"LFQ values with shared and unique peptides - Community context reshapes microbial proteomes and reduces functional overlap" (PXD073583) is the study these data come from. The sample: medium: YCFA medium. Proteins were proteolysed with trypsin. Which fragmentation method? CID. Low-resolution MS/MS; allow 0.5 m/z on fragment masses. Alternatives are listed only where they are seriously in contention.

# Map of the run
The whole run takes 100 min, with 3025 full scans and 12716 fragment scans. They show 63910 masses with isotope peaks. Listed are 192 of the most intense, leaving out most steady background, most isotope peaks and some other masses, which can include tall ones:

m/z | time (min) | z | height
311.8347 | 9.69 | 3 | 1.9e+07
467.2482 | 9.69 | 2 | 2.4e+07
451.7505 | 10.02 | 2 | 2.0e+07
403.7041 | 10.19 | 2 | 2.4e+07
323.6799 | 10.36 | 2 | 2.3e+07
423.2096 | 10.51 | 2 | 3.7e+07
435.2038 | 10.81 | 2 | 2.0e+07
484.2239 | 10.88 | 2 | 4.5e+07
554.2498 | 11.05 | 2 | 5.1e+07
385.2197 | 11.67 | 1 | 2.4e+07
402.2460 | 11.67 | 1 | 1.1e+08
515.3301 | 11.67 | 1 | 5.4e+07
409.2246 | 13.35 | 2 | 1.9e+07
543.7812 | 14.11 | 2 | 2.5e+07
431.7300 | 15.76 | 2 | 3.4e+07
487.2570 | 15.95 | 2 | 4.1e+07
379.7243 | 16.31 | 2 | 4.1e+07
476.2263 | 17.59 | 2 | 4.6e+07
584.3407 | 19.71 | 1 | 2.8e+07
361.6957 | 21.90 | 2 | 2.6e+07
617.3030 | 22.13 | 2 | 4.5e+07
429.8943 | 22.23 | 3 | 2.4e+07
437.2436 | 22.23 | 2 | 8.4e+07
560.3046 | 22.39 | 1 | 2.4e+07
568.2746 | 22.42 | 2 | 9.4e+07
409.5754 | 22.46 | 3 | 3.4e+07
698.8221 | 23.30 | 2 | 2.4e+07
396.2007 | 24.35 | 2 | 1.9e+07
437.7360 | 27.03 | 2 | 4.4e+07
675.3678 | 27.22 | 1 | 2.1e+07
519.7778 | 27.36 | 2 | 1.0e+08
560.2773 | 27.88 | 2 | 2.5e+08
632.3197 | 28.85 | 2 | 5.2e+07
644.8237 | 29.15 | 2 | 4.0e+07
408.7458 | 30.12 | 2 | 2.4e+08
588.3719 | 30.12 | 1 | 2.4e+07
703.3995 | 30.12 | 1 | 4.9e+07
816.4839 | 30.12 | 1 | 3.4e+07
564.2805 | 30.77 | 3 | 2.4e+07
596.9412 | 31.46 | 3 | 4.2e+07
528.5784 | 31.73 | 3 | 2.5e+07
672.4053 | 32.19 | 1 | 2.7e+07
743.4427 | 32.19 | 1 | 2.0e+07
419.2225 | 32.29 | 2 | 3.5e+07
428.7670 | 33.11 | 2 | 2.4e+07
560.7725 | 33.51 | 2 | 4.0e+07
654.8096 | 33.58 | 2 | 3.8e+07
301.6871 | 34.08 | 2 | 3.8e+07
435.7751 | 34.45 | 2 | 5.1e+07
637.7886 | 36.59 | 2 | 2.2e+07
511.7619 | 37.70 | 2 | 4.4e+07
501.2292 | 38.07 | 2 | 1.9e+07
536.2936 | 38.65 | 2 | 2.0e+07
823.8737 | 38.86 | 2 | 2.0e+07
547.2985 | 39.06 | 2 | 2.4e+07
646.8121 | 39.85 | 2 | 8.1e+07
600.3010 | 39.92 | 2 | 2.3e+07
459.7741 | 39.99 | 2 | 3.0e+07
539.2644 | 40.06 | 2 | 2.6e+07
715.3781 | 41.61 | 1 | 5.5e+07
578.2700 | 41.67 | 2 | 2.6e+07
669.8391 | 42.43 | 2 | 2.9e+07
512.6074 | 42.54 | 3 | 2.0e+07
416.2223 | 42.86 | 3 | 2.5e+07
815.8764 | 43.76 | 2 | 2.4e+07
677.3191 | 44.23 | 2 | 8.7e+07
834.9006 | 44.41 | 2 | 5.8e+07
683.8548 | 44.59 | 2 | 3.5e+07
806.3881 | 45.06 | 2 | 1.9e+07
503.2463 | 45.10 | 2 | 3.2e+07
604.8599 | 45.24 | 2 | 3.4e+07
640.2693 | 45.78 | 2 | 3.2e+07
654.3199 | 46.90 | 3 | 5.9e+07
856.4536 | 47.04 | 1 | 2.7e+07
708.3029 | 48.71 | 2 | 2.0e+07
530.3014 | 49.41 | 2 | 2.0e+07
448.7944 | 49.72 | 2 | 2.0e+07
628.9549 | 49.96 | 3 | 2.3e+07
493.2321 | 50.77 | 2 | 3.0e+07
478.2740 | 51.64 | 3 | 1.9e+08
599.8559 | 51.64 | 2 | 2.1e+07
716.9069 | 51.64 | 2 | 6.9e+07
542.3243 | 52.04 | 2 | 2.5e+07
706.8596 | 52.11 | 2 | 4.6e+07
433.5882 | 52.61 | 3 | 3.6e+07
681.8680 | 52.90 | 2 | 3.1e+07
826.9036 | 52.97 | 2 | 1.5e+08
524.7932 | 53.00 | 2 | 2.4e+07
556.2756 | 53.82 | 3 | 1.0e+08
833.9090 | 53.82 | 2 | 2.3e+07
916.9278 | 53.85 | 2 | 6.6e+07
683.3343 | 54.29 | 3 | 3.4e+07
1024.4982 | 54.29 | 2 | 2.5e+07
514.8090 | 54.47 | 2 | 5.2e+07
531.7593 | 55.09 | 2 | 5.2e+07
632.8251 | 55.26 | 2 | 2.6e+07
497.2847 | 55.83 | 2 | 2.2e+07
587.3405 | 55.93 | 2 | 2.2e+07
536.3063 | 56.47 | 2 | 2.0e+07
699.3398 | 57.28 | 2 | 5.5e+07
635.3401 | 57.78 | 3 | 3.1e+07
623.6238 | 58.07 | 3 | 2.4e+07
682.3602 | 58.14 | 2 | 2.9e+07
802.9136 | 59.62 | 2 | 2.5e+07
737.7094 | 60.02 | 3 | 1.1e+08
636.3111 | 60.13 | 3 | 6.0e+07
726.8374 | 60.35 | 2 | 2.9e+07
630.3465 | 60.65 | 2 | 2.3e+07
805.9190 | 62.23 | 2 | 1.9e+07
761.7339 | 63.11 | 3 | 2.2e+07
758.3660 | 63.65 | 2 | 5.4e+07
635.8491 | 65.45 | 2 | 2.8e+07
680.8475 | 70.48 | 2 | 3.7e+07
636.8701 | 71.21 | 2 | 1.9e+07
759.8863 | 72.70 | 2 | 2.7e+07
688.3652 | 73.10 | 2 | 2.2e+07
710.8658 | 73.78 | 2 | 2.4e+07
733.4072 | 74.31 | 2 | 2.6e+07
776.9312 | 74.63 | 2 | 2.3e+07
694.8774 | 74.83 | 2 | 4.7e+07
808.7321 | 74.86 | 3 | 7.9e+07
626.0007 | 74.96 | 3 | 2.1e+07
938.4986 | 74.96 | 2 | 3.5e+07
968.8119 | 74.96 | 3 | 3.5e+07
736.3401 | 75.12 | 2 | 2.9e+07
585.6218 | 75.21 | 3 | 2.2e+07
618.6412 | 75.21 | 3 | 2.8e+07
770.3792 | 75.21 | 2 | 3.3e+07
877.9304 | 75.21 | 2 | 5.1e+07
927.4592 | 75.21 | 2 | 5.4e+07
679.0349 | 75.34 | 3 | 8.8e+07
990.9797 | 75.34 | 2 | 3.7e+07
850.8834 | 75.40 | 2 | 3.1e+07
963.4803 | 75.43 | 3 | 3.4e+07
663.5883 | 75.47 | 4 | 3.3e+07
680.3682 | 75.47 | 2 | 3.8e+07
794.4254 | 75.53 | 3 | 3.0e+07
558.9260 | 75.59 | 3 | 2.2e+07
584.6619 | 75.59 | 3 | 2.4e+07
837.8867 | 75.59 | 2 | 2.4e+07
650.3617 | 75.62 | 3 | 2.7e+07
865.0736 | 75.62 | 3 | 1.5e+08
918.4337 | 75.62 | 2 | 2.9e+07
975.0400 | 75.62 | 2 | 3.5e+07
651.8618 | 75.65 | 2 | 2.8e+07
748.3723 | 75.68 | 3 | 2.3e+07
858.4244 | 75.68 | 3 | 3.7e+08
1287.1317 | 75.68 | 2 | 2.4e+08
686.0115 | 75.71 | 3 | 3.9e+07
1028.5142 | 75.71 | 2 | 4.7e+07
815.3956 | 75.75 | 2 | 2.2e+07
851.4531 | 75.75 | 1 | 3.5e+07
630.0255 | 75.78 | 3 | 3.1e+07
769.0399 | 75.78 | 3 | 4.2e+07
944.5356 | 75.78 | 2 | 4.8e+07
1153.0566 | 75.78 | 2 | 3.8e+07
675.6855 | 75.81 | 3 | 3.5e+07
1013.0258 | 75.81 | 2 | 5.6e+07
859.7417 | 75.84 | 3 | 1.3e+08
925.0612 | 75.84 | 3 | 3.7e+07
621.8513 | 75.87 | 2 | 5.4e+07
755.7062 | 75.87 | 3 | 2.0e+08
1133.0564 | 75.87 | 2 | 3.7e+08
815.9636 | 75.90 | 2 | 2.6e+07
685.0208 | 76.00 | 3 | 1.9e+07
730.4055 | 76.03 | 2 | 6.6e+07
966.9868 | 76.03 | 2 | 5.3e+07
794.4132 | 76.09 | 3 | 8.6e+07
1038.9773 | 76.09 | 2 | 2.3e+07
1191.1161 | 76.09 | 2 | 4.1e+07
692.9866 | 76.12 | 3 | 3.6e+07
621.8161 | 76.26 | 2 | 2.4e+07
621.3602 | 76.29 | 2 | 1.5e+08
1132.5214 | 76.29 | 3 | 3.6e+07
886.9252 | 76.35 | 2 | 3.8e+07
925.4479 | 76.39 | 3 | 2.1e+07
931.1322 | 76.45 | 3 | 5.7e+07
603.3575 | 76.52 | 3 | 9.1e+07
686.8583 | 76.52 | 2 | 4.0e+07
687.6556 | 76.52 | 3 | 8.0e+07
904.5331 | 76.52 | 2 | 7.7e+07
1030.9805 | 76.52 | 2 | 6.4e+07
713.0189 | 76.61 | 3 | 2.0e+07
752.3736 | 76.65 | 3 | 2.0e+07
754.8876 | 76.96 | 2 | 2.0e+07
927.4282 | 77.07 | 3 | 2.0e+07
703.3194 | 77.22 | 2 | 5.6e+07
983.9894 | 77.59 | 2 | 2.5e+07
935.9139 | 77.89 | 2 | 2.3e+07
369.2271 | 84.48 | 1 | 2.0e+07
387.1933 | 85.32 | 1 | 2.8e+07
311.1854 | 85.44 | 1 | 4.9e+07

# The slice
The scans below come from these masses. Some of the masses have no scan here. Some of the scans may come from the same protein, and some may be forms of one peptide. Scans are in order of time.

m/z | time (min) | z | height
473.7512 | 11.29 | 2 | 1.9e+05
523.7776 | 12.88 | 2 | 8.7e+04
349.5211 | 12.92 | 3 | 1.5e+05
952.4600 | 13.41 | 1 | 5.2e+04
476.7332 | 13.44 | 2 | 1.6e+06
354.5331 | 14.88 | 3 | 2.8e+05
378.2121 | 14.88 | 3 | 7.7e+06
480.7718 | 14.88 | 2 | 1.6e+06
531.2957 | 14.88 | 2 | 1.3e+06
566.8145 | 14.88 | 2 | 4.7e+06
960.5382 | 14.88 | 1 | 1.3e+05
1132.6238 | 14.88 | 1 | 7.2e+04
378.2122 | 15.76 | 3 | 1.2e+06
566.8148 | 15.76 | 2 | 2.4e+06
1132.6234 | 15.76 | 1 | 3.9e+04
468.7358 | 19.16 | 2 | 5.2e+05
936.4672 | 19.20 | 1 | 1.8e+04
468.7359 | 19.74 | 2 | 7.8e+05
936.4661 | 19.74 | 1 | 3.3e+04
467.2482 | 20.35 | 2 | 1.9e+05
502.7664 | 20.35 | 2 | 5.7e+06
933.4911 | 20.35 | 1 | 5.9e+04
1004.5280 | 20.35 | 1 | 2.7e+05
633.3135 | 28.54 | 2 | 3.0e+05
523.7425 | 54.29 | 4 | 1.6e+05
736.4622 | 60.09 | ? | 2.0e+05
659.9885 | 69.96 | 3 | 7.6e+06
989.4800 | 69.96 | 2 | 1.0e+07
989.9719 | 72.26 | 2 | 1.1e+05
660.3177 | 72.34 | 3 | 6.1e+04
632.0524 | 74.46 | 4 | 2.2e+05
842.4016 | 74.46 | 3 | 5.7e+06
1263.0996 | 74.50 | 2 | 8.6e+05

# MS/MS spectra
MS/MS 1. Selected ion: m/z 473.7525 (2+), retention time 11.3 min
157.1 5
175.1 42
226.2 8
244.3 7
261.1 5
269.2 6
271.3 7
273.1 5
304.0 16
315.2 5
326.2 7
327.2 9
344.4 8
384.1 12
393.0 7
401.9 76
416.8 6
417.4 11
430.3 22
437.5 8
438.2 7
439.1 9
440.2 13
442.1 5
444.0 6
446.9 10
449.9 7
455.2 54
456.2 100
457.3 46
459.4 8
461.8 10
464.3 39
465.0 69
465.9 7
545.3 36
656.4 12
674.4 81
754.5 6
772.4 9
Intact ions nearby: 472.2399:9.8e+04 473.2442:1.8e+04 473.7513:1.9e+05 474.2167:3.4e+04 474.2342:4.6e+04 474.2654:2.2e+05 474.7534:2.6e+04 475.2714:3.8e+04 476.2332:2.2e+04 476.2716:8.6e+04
Likeliest peptide: SGKEQIER (confident)
Protein: Chaperonin GroEL (groEL, A0A1M5YVS5, Butyrivibrio fibrisolvens)
Marked peaks:
y(1)-H2O 157.1
y(1) 175.1
y(2) 304.0
b(4)-H2O 384.1
y(6)++ 401.9
y(3) 417.4
y(7)++ 430.3
precursor-H2O++ 465.0
y(4) 545.3
y(5)-H2O 656.4
y(5) 674.4
b(7)-H2O 754.5
b(7) 772.4

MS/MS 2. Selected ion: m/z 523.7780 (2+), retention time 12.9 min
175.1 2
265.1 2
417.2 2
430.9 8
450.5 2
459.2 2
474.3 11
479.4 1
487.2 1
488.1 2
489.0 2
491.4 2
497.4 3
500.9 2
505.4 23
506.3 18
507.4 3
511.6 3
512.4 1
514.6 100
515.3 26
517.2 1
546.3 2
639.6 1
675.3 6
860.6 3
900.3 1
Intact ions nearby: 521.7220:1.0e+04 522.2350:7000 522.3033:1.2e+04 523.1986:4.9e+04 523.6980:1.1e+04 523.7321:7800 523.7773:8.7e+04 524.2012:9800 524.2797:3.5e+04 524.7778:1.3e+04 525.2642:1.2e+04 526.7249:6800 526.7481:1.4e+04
Likeliest peptide: VSGKEQ(deam)IER (confident)
Protein: Chaperonin GroEL (groEL, A0A1M5YVS5, Butyrivibrio fibrisolvens)
Marked peaks:
y(1) 175.1
y(7)++ 430.9
y(8)++ 474.3
precursor-H2O++ 514.6
y(4) 546.3
y(5) 675.3
y(7) 860.6

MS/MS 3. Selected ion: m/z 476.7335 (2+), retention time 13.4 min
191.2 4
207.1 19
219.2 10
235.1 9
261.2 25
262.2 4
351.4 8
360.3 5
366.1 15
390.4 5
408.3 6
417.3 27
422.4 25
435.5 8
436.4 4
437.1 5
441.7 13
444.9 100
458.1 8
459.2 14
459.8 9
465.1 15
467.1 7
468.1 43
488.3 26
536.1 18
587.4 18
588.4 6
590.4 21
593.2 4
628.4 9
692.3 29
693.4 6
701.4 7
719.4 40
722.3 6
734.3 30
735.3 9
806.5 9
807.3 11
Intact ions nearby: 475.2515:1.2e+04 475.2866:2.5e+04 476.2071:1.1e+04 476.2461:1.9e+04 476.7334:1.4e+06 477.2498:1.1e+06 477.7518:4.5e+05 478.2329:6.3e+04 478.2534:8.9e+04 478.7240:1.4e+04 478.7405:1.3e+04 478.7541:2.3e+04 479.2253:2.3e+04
Likeliest peptide: M(ox)AM(ox)VAGVNK (confident)
Protein: Chaperonin GroEL (groEL, A0A1M5YVS5, Butyrivibrio fibrisolvens)
Marked peaks:
a(2) 191.2
b(2) 219.2
y(2) 261.2
y(3) 360.3
b(3) 366.1
y(4) 417.3
b(4) 465.1
precursor-H2O++ 468.1
y(5) 488.3
b(5) 536.1
y(6) 587.4
y(6) 13C 588.4
b(6) 593.2
b(7) 692.3
b(7) 13C 693.4
y(7) 734.3
y(7) 13C 735.3
b(8) 806.5

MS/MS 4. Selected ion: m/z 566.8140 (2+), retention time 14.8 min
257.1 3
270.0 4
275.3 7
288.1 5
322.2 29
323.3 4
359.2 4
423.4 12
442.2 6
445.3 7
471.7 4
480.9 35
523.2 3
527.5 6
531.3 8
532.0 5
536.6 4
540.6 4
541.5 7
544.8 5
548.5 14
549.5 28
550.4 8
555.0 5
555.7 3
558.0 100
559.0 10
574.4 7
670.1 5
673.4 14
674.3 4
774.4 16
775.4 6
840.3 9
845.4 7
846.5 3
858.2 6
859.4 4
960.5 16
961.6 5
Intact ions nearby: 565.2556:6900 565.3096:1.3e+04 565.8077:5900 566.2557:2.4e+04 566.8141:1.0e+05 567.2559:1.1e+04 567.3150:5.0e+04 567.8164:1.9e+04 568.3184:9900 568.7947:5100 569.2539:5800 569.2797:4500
Likeliest peptide: ATDATVEAVKK (confident)
Protein: Chaperonin GroEL (groEL, A0A1M5YVS5, Butyrivibrio fibrisolvens)
Marked peaks:
y(2)-H2O 257.1
b(3)-H2O 270.0
y(2) 275.3
b(3) 288.1
b(4) 359.2
y(8)++ 423.4
b(5)-H2O 442.2
y(4) 445.3
y(9)++ 480.9
precursor-H2O++ 558.0
y(5) 574.4
b(7)-H2O 670.1
y(6) 673.4
y(6) 13C 674.3
y(7) 774.4
y(7) 13C 775.4
b(9)-H2O 840.3
y(8) 845.4
y(8) 13C 846.5
b(9) 858.2
b(9) 13C 859.4
y(9) 960.5
y(9) 13C 961.6

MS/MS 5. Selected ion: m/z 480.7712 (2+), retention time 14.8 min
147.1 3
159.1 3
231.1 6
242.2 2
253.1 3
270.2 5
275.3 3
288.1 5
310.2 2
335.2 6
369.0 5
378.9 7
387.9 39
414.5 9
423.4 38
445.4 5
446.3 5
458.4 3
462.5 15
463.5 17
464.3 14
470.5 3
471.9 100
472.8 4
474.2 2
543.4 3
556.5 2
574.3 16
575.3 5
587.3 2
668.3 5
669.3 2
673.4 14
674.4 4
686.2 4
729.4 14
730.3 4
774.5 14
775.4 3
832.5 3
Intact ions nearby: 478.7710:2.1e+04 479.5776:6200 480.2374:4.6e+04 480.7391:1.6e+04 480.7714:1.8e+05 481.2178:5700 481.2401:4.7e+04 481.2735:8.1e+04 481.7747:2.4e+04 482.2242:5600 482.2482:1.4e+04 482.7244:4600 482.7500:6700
Relative to scan 4, the neutral mass is about 172.09 Da lighter. The two peak together, so the shorter may have broken off the longer in the ion source. Recurring here: scan 4's y(2), y(4), y(5), y(6), y(7) and y(8)++. Shifted by that mass: scan 4's b(9) to 686.2 (b(7) here).
Likeliest peptide: DATVEAVKK (confident)
Protein: Chaperonin GroEL (groEL, A0A1M5YVS5, Butyrivibrio fibrisolvens)
Marked peaks:
y(1) 147.1
a(2) 159.1
b(3)-H2O 270.2
y(2) 275.3
b(3) 288.1
y(7)++ 387.9
y(8)-H2O++ 414.5
y(8)++ 423.4
y(4) 445.4
precursor-H2O++ 471.9
y(5)-H2O 556.5
y(5) 574.3
y(5) 13C 575.3
b(6) 587.3
b(7)-H2O 668.3
b(7)-H2O 13C 669.3
y(6) 673.4
y(6) 13C 674.4
b(7) 686.2
y(7) 774.5
y(7) 13C 775.4

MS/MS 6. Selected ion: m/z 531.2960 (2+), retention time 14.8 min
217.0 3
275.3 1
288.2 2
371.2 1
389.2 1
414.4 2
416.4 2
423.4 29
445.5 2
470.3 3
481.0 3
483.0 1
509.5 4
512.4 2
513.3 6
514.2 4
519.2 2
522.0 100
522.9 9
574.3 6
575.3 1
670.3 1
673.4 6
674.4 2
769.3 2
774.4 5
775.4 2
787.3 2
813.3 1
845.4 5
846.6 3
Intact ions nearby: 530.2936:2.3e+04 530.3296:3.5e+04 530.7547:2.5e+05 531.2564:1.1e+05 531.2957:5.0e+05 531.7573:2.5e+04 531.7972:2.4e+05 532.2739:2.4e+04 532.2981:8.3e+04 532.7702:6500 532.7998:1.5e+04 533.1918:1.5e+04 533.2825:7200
Against scan 4, the neutral mass is about 71.04 Da lighter. The two peak together, so the shorter may have broken off the longer in the ion source. Shared peaks include scan 4's y(4), y(5), y(6), y(7), y(8), y(8)++ and y(9)++. Moved by the same mass: that scan's b(3) to 217.0 (b(2) here), b(9) to 787.3 (b(8) here).
Likeliest peptide: TDATVEAVKK (confident)
Protein: Chaperonin GroEL (groEL, A0A1M5YVS5, Butyrivibrio fibrisolvens)
Marked peaks:
b(2) 217.0
b(4) 389.2
y(8)-H2O++ 414.4
y(8)++ 423.4
y(4) 445.5
b(5)-H2O 470.3
y(9)++ 481.0
precursor-H2O++ 522.0
y(5) 574.3
y(5) 13C 575.3
b(7)-H2O 670.3
y(6) 673.4
y(6) 13C 674.4
b(8)-H2O 769.3
y(7) 774.4
y(7) 13C 775.4
b(8) 787.3
y(8) 845.4
y(8) 13C 846.6

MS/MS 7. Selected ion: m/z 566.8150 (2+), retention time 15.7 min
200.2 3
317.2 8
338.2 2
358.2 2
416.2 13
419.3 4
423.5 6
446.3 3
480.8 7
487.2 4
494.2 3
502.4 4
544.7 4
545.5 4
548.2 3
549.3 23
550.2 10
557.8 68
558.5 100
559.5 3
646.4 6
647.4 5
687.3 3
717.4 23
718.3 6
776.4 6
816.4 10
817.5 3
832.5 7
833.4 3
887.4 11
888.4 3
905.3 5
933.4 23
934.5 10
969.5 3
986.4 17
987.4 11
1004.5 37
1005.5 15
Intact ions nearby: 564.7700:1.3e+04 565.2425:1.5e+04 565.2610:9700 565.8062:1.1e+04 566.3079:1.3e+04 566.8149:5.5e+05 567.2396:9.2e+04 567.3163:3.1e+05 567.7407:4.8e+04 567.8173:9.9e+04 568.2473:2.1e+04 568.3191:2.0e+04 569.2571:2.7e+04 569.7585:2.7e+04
Likeliest peptide: KATDATVEAVK (confident)
Protein: Chaperonin GroEL (groEL, A0A1M5YVS5, Butyrivibrio fibrisolvens)
Marked peaks:
b(2) 200.2
y(3) 317.2
b(4) 416.2
y(4) 446.3
b(5) 487.2
precursor-H2O++ 557.8
y(6) 646.4
b(7) 687.3
y(7) 717.4
y(7) 13C 718.3
b(8) 816.4
b(8) 13C 817.5
y(8) 832.5
y(8) 13C 833.4
b(9) 887.4
b(9) 13C 888.4
y(9) 933.4
y(9) 13C 934.5
b(10)-NH3 969.5
b(10) 986.4
y(10) 1004.5
y(10) 13C 1005.5

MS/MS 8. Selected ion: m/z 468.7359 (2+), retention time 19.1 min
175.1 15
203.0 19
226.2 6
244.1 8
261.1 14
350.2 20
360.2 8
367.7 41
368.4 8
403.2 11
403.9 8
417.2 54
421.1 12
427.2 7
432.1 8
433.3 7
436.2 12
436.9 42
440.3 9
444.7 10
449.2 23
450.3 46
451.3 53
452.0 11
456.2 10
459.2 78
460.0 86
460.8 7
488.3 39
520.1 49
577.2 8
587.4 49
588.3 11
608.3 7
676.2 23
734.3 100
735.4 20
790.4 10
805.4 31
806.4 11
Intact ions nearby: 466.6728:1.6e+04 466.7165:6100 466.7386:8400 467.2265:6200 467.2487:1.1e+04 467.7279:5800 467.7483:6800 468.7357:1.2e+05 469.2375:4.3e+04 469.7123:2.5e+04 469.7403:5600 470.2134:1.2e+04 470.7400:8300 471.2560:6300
Compared with scan 3, this peptide measures about 16.00 Da lighter. The peaks in common include scan 3's y(2), y(3), y(4), y(5), y(6) and y(7). Shifted by that mass: scan 3's b(2) to 203.0, b(3) to 350.2, b(4) to 449.2, b(5) to 520.1, b(6) to 577.2.
Likeliest peptide: MAM(ox)VAGVNK (confident)
Protein: Chaperonin GroEL (groEL, A0A1M5YVS5, Butyrivibrio fibrisolvens)
Marked peaks:
a(2) 175.1
b(2) 203.0
y(2)-NH3 244.1
y(2) 261.1
b(3) 350.2
y(3) 360.2
y(7)++ 367.7
y(8)++ 403.2
y(4) 417.2
a(4) 421.1
b(4)-NH3 432.1
b(4) 449.2
precursor-H2O++ 460.0
y(5) 488.3
b(5) 520.1
b(6) 577.2
y(6) 587.4
y(6) 13C 588.3
b(7) 676.2
y(7) 734.3
y(7) 13C 735.4
b(8) 790.4
y(8) 805.4
y(8) 13C 806.4

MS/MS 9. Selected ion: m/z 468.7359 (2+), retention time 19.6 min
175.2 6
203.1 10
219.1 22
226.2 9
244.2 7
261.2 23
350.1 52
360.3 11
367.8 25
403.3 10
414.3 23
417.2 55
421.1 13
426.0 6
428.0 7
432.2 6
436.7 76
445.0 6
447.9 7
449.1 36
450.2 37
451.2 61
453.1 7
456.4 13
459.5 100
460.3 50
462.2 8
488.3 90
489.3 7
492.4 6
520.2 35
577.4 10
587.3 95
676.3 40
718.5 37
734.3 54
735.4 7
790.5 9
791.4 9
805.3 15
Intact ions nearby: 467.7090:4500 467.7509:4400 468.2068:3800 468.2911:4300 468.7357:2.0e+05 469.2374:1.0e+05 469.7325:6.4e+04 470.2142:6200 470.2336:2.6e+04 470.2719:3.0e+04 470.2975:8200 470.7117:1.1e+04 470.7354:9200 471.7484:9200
Same precursor as scan 8. The peaks in common include scan 8's y(3), y(4), y(5), y(6), y(7), y(7)++, y(8) and y(8)++.
Likeliest peptide: MAM(ox)VAGVNK (probable) / M(ox)AMVAGVNK (unlikely)
Protein: Chaperonin GroEL (groEL, A0A1M5YVS5, Butyrivibrio fibrisolvens)
Marked peaks for the leading candidate:
a(2) 175.2
b(2) 203.1
y(2)-NH3 244.2
y(2) 261.2
b(3) 350.1
y(3) 360.3
y(7)++ 367.8
y(8)++ 403.3
y(4) 417.2
a(4) 421.1
b(4)-NH3 432.2
b(4) 449.1
precursor-H2O++ 459.5
y(5) 488.3
y(5) 13C 489.3
b(5) 520.2
y(6) 587.3
b(7) 676.3
y(7) 734.3
y(7) 13C 735.4
b(8) 790.5
y(8) 805.3

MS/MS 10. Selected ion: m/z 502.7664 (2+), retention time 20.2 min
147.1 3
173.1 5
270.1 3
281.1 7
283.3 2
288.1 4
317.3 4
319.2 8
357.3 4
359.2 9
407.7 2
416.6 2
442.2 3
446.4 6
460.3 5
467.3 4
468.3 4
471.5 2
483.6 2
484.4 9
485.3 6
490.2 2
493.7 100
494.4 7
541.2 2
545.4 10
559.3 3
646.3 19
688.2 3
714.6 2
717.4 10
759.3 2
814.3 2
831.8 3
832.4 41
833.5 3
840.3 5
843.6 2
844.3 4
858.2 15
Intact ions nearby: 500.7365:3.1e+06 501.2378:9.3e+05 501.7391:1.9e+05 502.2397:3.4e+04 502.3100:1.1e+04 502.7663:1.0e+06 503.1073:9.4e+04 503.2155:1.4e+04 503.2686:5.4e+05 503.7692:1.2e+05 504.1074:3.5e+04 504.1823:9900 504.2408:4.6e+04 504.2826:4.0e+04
Relative to scan 4, the neutral mass is about 128.10 Da lighter. Shared peaks include that scan's b(3) and b(4). Shifted by that mass: that scan's y(2) to 147.1 (y(1) here), y(4) to 317.3 (y(3) here), y(5) to 446.4 (y(4) here), y(6) to 545.4 (y(5) here), y(7) to 646.3 (y(6) here).
Likeliest peptide: ATDATVEAVK (confident)
Protein: Chaperonin GroEL (groEL, A0A1M5YVS5, Butyrivibrio fibrisolvens)
Marked peaks:
y(1) 147.1
b(2) 173.1
b(3)-H2O 270.1
b(3) 288.1
y(3) 317.3
b(4) 359.2
b(5)-H2O 442.2
y(4) 446.4
b(5) 460.3
y(9)++ 467.3
precursor-H2O++ 493.7
y(5) 545.4
b(6) 559.3
y(6) 646.3
y(7) 717.4
b(8) 759.3
y(8) 832.4
y(8) 13C 833.5

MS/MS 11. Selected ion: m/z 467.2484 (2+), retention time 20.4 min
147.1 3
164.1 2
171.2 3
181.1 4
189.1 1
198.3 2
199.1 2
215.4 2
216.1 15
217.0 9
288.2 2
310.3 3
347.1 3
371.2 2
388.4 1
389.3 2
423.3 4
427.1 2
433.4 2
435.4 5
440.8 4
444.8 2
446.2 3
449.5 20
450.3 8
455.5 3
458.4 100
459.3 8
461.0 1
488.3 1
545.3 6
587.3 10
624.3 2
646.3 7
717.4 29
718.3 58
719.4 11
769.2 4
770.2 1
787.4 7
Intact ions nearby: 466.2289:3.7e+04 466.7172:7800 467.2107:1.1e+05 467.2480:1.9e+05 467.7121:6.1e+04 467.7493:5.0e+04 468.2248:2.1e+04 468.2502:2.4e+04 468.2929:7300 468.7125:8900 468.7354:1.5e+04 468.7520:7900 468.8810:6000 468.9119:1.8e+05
Against scan 10, this peptide measures about 71.04 Da lighter. The two peak together, so the shorter may have broken off the longer in the ion source. Recurring here: scan 10's y(1), y(4), y(5), y(6) and y(7). Shifted by that mass: that scan's b(3) to 217.0 (b(2) here), b(4) to 288.2 (b(3) here).
Likeliest peptide: TDATVEAVK (confident)
Protein: Chaperonin GroEL (groEL, A0A1M5YVS5, Butyrivibrio fibrisolvens)
Marked peaks:
y(1) 147.1
b(2)-H2O 199.1
b(2) 217.0
b(3) 288.2
b(4)-H2O 371.2
y(4) 446.2
precursor-H2O++ 458.4
y(5) 545.3
y(6) 646.3
y(7) 717.4
b(8) 787.4

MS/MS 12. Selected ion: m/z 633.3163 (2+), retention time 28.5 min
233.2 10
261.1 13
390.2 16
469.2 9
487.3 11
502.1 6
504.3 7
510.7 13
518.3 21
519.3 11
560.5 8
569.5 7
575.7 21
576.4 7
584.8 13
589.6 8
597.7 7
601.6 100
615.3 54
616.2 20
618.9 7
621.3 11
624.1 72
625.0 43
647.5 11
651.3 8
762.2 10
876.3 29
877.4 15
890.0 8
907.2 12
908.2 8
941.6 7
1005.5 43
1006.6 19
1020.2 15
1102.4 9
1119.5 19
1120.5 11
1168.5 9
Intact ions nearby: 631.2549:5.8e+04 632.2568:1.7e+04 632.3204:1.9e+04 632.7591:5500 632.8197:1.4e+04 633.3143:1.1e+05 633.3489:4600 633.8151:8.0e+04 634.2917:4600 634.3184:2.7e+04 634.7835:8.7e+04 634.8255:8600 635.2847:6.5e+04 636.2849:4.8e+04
Likeliest peptide: PYENM(ox)GAQLVK (confident)
Protein: Chaperonin GroEL (groEL, A0A1M5YVS5, Butyrivibrio fibrisolvens)
Marked peaks:
a(2) 233.2
b(2) 261.1
b(3) 390.2
y(4)-H2O 469.2
y(4) 487.3
b(4) 504.3
y(10)++ 584.8
y(6) 615.3
y(6) 13C 616.2
precursor-H2O++ 624.1
b(5) 651.3
y(7) or b(7)-NH3 762.2
y(8) 876.3
y(8) 13C 877.4
b(8) 907.2
b(8) 13C 908.2
y(9) 1005.5
y(9) 13C 1006.6
b(9) 1020.2
b(10)-NH3 1102.4
b(10) 1119.5
b(10) 13C 1120.5
y(10) 1168.5

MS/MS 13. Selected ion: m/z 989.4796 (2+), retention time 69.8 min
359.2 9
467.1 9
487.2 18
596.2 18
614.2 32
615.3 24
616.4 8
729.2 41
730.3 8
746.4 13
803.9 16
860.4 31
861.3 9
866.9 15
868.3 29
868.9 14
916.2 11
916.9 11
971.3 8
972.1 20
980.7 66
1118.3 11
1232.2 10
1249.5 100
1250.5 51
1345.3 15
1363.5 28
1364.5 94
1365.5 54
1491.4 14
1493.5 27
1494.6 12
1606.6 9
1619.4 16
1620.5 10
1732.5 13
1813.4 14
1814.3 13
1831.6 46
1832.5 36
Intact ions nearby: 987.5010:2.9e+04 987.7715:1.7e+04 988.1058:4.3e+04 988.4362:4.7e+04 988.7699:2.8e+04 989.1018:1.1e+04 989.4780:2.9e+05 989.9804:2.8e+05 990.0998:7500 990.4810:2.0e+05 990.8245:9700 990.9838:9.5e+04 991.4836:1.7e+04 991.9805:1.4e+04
Relative to scan 12, this peptide measures about 712.33 Da heavier. Shared peaks include that scan's y(4). Shifted by that mass: that scan's b(5) to 1363.5 (b(11) here), b(10) to 1831.6 (b(16) here).
Likeliest peptide: EIELEDPYENMGAQLVK (confident)
Protein: Chaperonin GroEL (groEL, A0A1M5YVS5, Butyrivibrio fibrisolvens)
Marked peaks:
y(3) 359.2
b(4)-H2O 467.1
y(4) 487.2
b(5)-H2O 596.2
b(5) 614.2
b(6) 729.2
b(6) 13C 730.3
y(7) 746.4
y(14)++ 803.9
y(8) 860.4
y(8) 13C 861.3
y(15)++ 868.3
precursor-H2O++ 980.7
b(9) 1118.3
y(11) 1249.5
y(11) 13C 1250.5
b(11)-H2O 1345.3
b(11) 1363.5
y(12) 1364.5
y(12) 13C 1365.5
b(13) 1491.4
y(13) 1493.5
y(13) 13C 1494.6
y(14) 1606.6
b(16) 1831.6
b(16) 13C 1832.5

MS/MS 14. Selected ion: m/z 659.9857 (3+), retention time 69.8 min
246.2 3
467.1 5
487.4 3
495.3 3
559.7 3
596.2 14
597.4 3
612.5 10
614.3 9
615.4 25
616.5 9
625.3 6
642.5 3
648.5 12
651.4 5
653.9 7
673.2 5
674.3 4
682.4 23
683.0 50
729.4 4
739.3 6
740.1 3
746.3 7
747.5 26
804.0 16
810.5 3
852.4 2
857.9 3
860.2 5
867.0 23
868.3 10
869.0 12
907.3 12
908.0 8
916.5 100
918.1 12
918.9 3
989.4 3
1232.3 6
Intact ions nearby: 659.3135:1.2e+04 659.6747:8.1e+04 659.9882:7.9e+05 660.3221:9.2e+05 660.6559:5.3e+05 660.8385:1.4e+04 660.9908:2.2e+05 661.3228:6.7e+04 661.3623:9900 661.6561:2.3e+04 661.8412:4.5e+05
The same neutral mass as scan 13, at another charge and at about the same time. Shared peaks include scan 13's b(5), y(4), y(14)++ and y(15)++.
Likeliest peptide: EIELEDPYENMGAQLVK (confident)
Protein: Chaperonin GroEL (groEL, A0A1M5YVS5, Butyrivibrio fibrisolvens)
Marked peaks:
y(2) 246.2
b(4)-H2O 467.1
y(4) 487.4
b(9)++ 559.7
b(5)-H2O 596.2
b(5) 614.3
y(6) 615.4
y(6) 13C 616.5
y(11)++ 625.3
precursor-H2O+++ 653.9
b(11)-H2O++ 673.2
b(11)++ 682.4
y(12)++ 683.0
y(13)++ 747.5
y(14)++ 804.0
b(14)++ 810.5
b(15)-H2O++ 857.9
b(15)++ 867.0
y(15)++ 868.3
b(16)-H2O++ 907.3
b(16)++ 916.5
b(10) 1232.3

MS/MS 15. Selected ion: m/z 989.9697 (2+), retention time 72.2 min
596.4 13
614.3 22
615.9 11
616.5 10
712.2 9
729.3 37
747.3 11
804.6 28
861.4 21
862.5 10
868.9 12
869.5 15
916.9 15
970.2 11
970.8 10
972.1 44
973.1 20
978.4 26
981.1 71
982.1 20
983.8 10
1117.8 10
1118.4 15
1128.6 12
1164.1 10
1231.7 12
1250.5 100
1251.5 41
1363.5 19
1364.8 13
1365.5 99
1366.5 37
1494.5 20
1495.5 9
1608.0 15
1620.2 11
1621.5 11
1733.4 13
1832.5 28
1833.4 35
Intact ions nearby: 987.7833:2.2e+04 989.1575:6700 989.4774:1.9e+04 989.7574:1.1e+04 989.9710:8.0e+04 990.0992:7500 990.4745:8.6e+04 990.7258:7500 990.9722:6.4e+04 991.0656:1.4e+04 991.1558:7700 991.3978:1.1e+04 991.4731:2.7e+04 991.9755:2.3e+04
Against scan 13, this peptide measures about 0.98 Da heavier. Shared peaks include that scan's b(5), b(6), b(9) and b(11).
Likeliest peptide: EIELEDPYENMGAQ(deam)LVK (probable)
Protein: Chaperonin GroEL (groEL, A0A1M5YVS5, Butyrivibrio fibrisolvens)
Marked peaks:
b(5) 614.3
b(6)-NH3 712.2
b(6) 729.3
y(7) 747.3
y(14)++ 804.6
y(8) 861.4
y(8) 13C 862.5
y(15)++ 868.9
precursor-H2O++ 981.1
b(9) 1118.4
y(11) 1250.5
y(11) 13C 1251.5
b(11) 1363.5
y(12) 1365.5
y(12) 13C 1366.5
y(13) 1494.5
y(13) 13C 1495.5

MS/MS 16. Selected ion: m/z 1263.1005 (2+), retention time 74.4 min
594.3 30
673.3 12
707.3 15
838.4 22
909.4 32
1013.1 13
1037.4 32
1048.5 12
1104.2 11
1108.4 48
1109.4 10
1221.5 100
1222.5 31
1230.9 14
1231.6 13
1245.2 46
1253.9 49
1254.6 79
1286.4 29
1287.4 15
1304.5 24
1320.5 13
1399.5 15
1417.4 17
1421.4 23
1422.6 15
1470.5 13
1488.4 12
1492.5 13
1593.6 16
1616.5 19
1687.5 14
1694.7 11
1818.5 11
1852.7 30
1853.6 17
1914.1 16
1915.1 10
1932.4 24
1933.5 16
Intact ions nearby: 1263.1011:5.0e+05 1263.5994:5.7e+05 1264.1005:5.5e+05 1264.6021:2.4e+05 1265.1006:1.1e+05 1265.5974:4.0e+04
Likeliest peptide: TNDVAGDGTTTATVLAQAMINEGM(ox)K (probable) / TNDVAGDGTTTATVLAQAMVQEGM(ox)K (unlikely)
Protein: Chaperonin GroEL (groEL, A0A1M5YVS5, Butyrivibrio fibrisolvens)
Marked peaks for the leading candidate:
y(5) 594.3
b(7) 673.3
y(6) 707.3
y(7) 838.4
y(8) 909.4
y(20)++ 1013.1
y(9) 1037.4
y(21)++ 1048.5
b(12) 1104.2
y(10) 1108.4
y(10) 13C 1109.4
y(11) 1221.5
y(11) 13C 1222.5
precursor-H2O++ 1253.9
b(14)-H2O 1286.4
b(14)-H2O 13C 1287.4
b(14) 1304.5
y(12) 1320.5
b(15)-H2O 1399.5
b(15) 1417.4
y(13) 1421.4
y(13) 13C 1422.6
b(16)-H2O 1470.5
b(16) 1488.4
y(14) 1492.5
y(15) 1593.6
b(17) 1616.5
b(18) 1687.5
y(16) 1694.7
y(18) 1852.7
y(18) 13C 1853.6

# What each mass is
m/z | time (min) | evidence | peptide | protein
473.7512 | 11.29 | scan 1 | SGKEQIER | groEL
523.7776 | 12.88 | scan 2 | VSGKEQ(deam)IER | groEL
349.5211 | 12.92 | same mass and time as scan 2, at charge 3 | VSGKEQ(deam)IER | groEL
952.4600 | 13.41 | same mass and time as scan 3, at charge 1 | M(ox)AM(ox)VAGVNK | groEL
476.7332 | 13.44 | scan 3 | M(ox)AM(ox)VAGVNK | groEL
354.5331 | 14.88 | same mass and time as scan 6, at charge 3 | TDATVEAVKK | groEL
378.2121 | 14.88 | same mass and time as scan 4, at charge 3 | ATDATVEAVKK | groEL
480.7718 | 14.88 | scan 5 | DATVEAVKK | groEL
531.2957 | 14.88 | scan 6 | TDATVEAVKK | groEL
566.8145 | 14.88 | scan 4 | ATDATVEAVKK | groEL
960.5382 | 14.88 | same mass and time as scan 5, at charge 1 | DATVEAVKK | groEL
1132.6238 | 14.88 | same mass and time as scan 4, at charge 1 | ATDATVEAVKK | groEL
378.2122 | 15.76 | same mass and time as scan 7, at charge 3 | KATDATVEAVK | groEL
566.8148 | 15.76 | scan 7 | KATDATVEAVK | groEL
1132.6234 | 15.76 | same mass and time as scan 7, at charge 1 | KATDATVEAVK | groEL
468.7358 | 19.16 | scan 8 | MAM(ox)VAGVNK | groEL
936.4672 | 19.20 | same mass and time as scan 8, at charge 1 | MAM(ox)VAGVNK | groEL
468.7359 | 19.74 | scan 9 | MAM(ox)VAGVNK (site uncertain) | groEL
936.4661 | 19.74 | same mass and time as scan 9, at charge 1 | MAM(ox)VAGVNK (site uncertain) | groEL
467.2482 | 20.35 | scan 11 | TDATVEAVK | groEL
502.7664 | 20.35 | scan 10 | ATDATVEAVK | groEL
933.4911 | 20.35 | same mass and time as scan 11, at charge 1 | TDATVEAVK | groEL
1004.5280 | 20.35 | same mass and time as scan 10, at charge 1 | ATDATVEAVK | groEL
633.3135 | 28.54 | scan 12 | PYENM(ox)GAQLVK | groEL
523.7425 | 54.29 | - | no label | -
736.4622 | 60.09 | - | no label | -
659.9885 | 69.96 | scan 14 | EIELEDPYENMGAQLVK | groEL
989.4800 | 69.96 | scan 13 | EIELEDPYENMGAQLVK | groEL
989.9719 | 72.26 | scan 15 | EIELEDPYENMGAQ(deam)LVK | groEL
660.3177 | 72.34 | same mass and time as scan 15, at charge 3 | EIELEDPYENMGAQ(deam)LVK | groEL
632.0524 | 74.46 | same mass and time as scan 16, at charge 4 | TNDVAGDGTTTATVLAQAMINEGM(ox)K | groEL
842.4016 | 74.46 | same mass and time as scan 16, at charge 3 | TNDVAGDGTTTATVLAQAMINEGM(ox)K | groEL
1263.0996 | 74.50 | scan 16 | TNDVAGDGTTTATVLAQAMINEGM(ox)K | groEL

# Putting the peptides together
- Scans 1, 2, 3, 4, 5, 6, 7, 8, 9, 10, 11, 12, 13, 14, 15 and 16: 12 peptides of Chaperonin GroEL (groEL, A0A1M5YVS5, Butyrivibrio fibrisolvens). These scans cover residues 13-21, 58-74, 80-104, 121-132 and 137-145 of its 538 residues.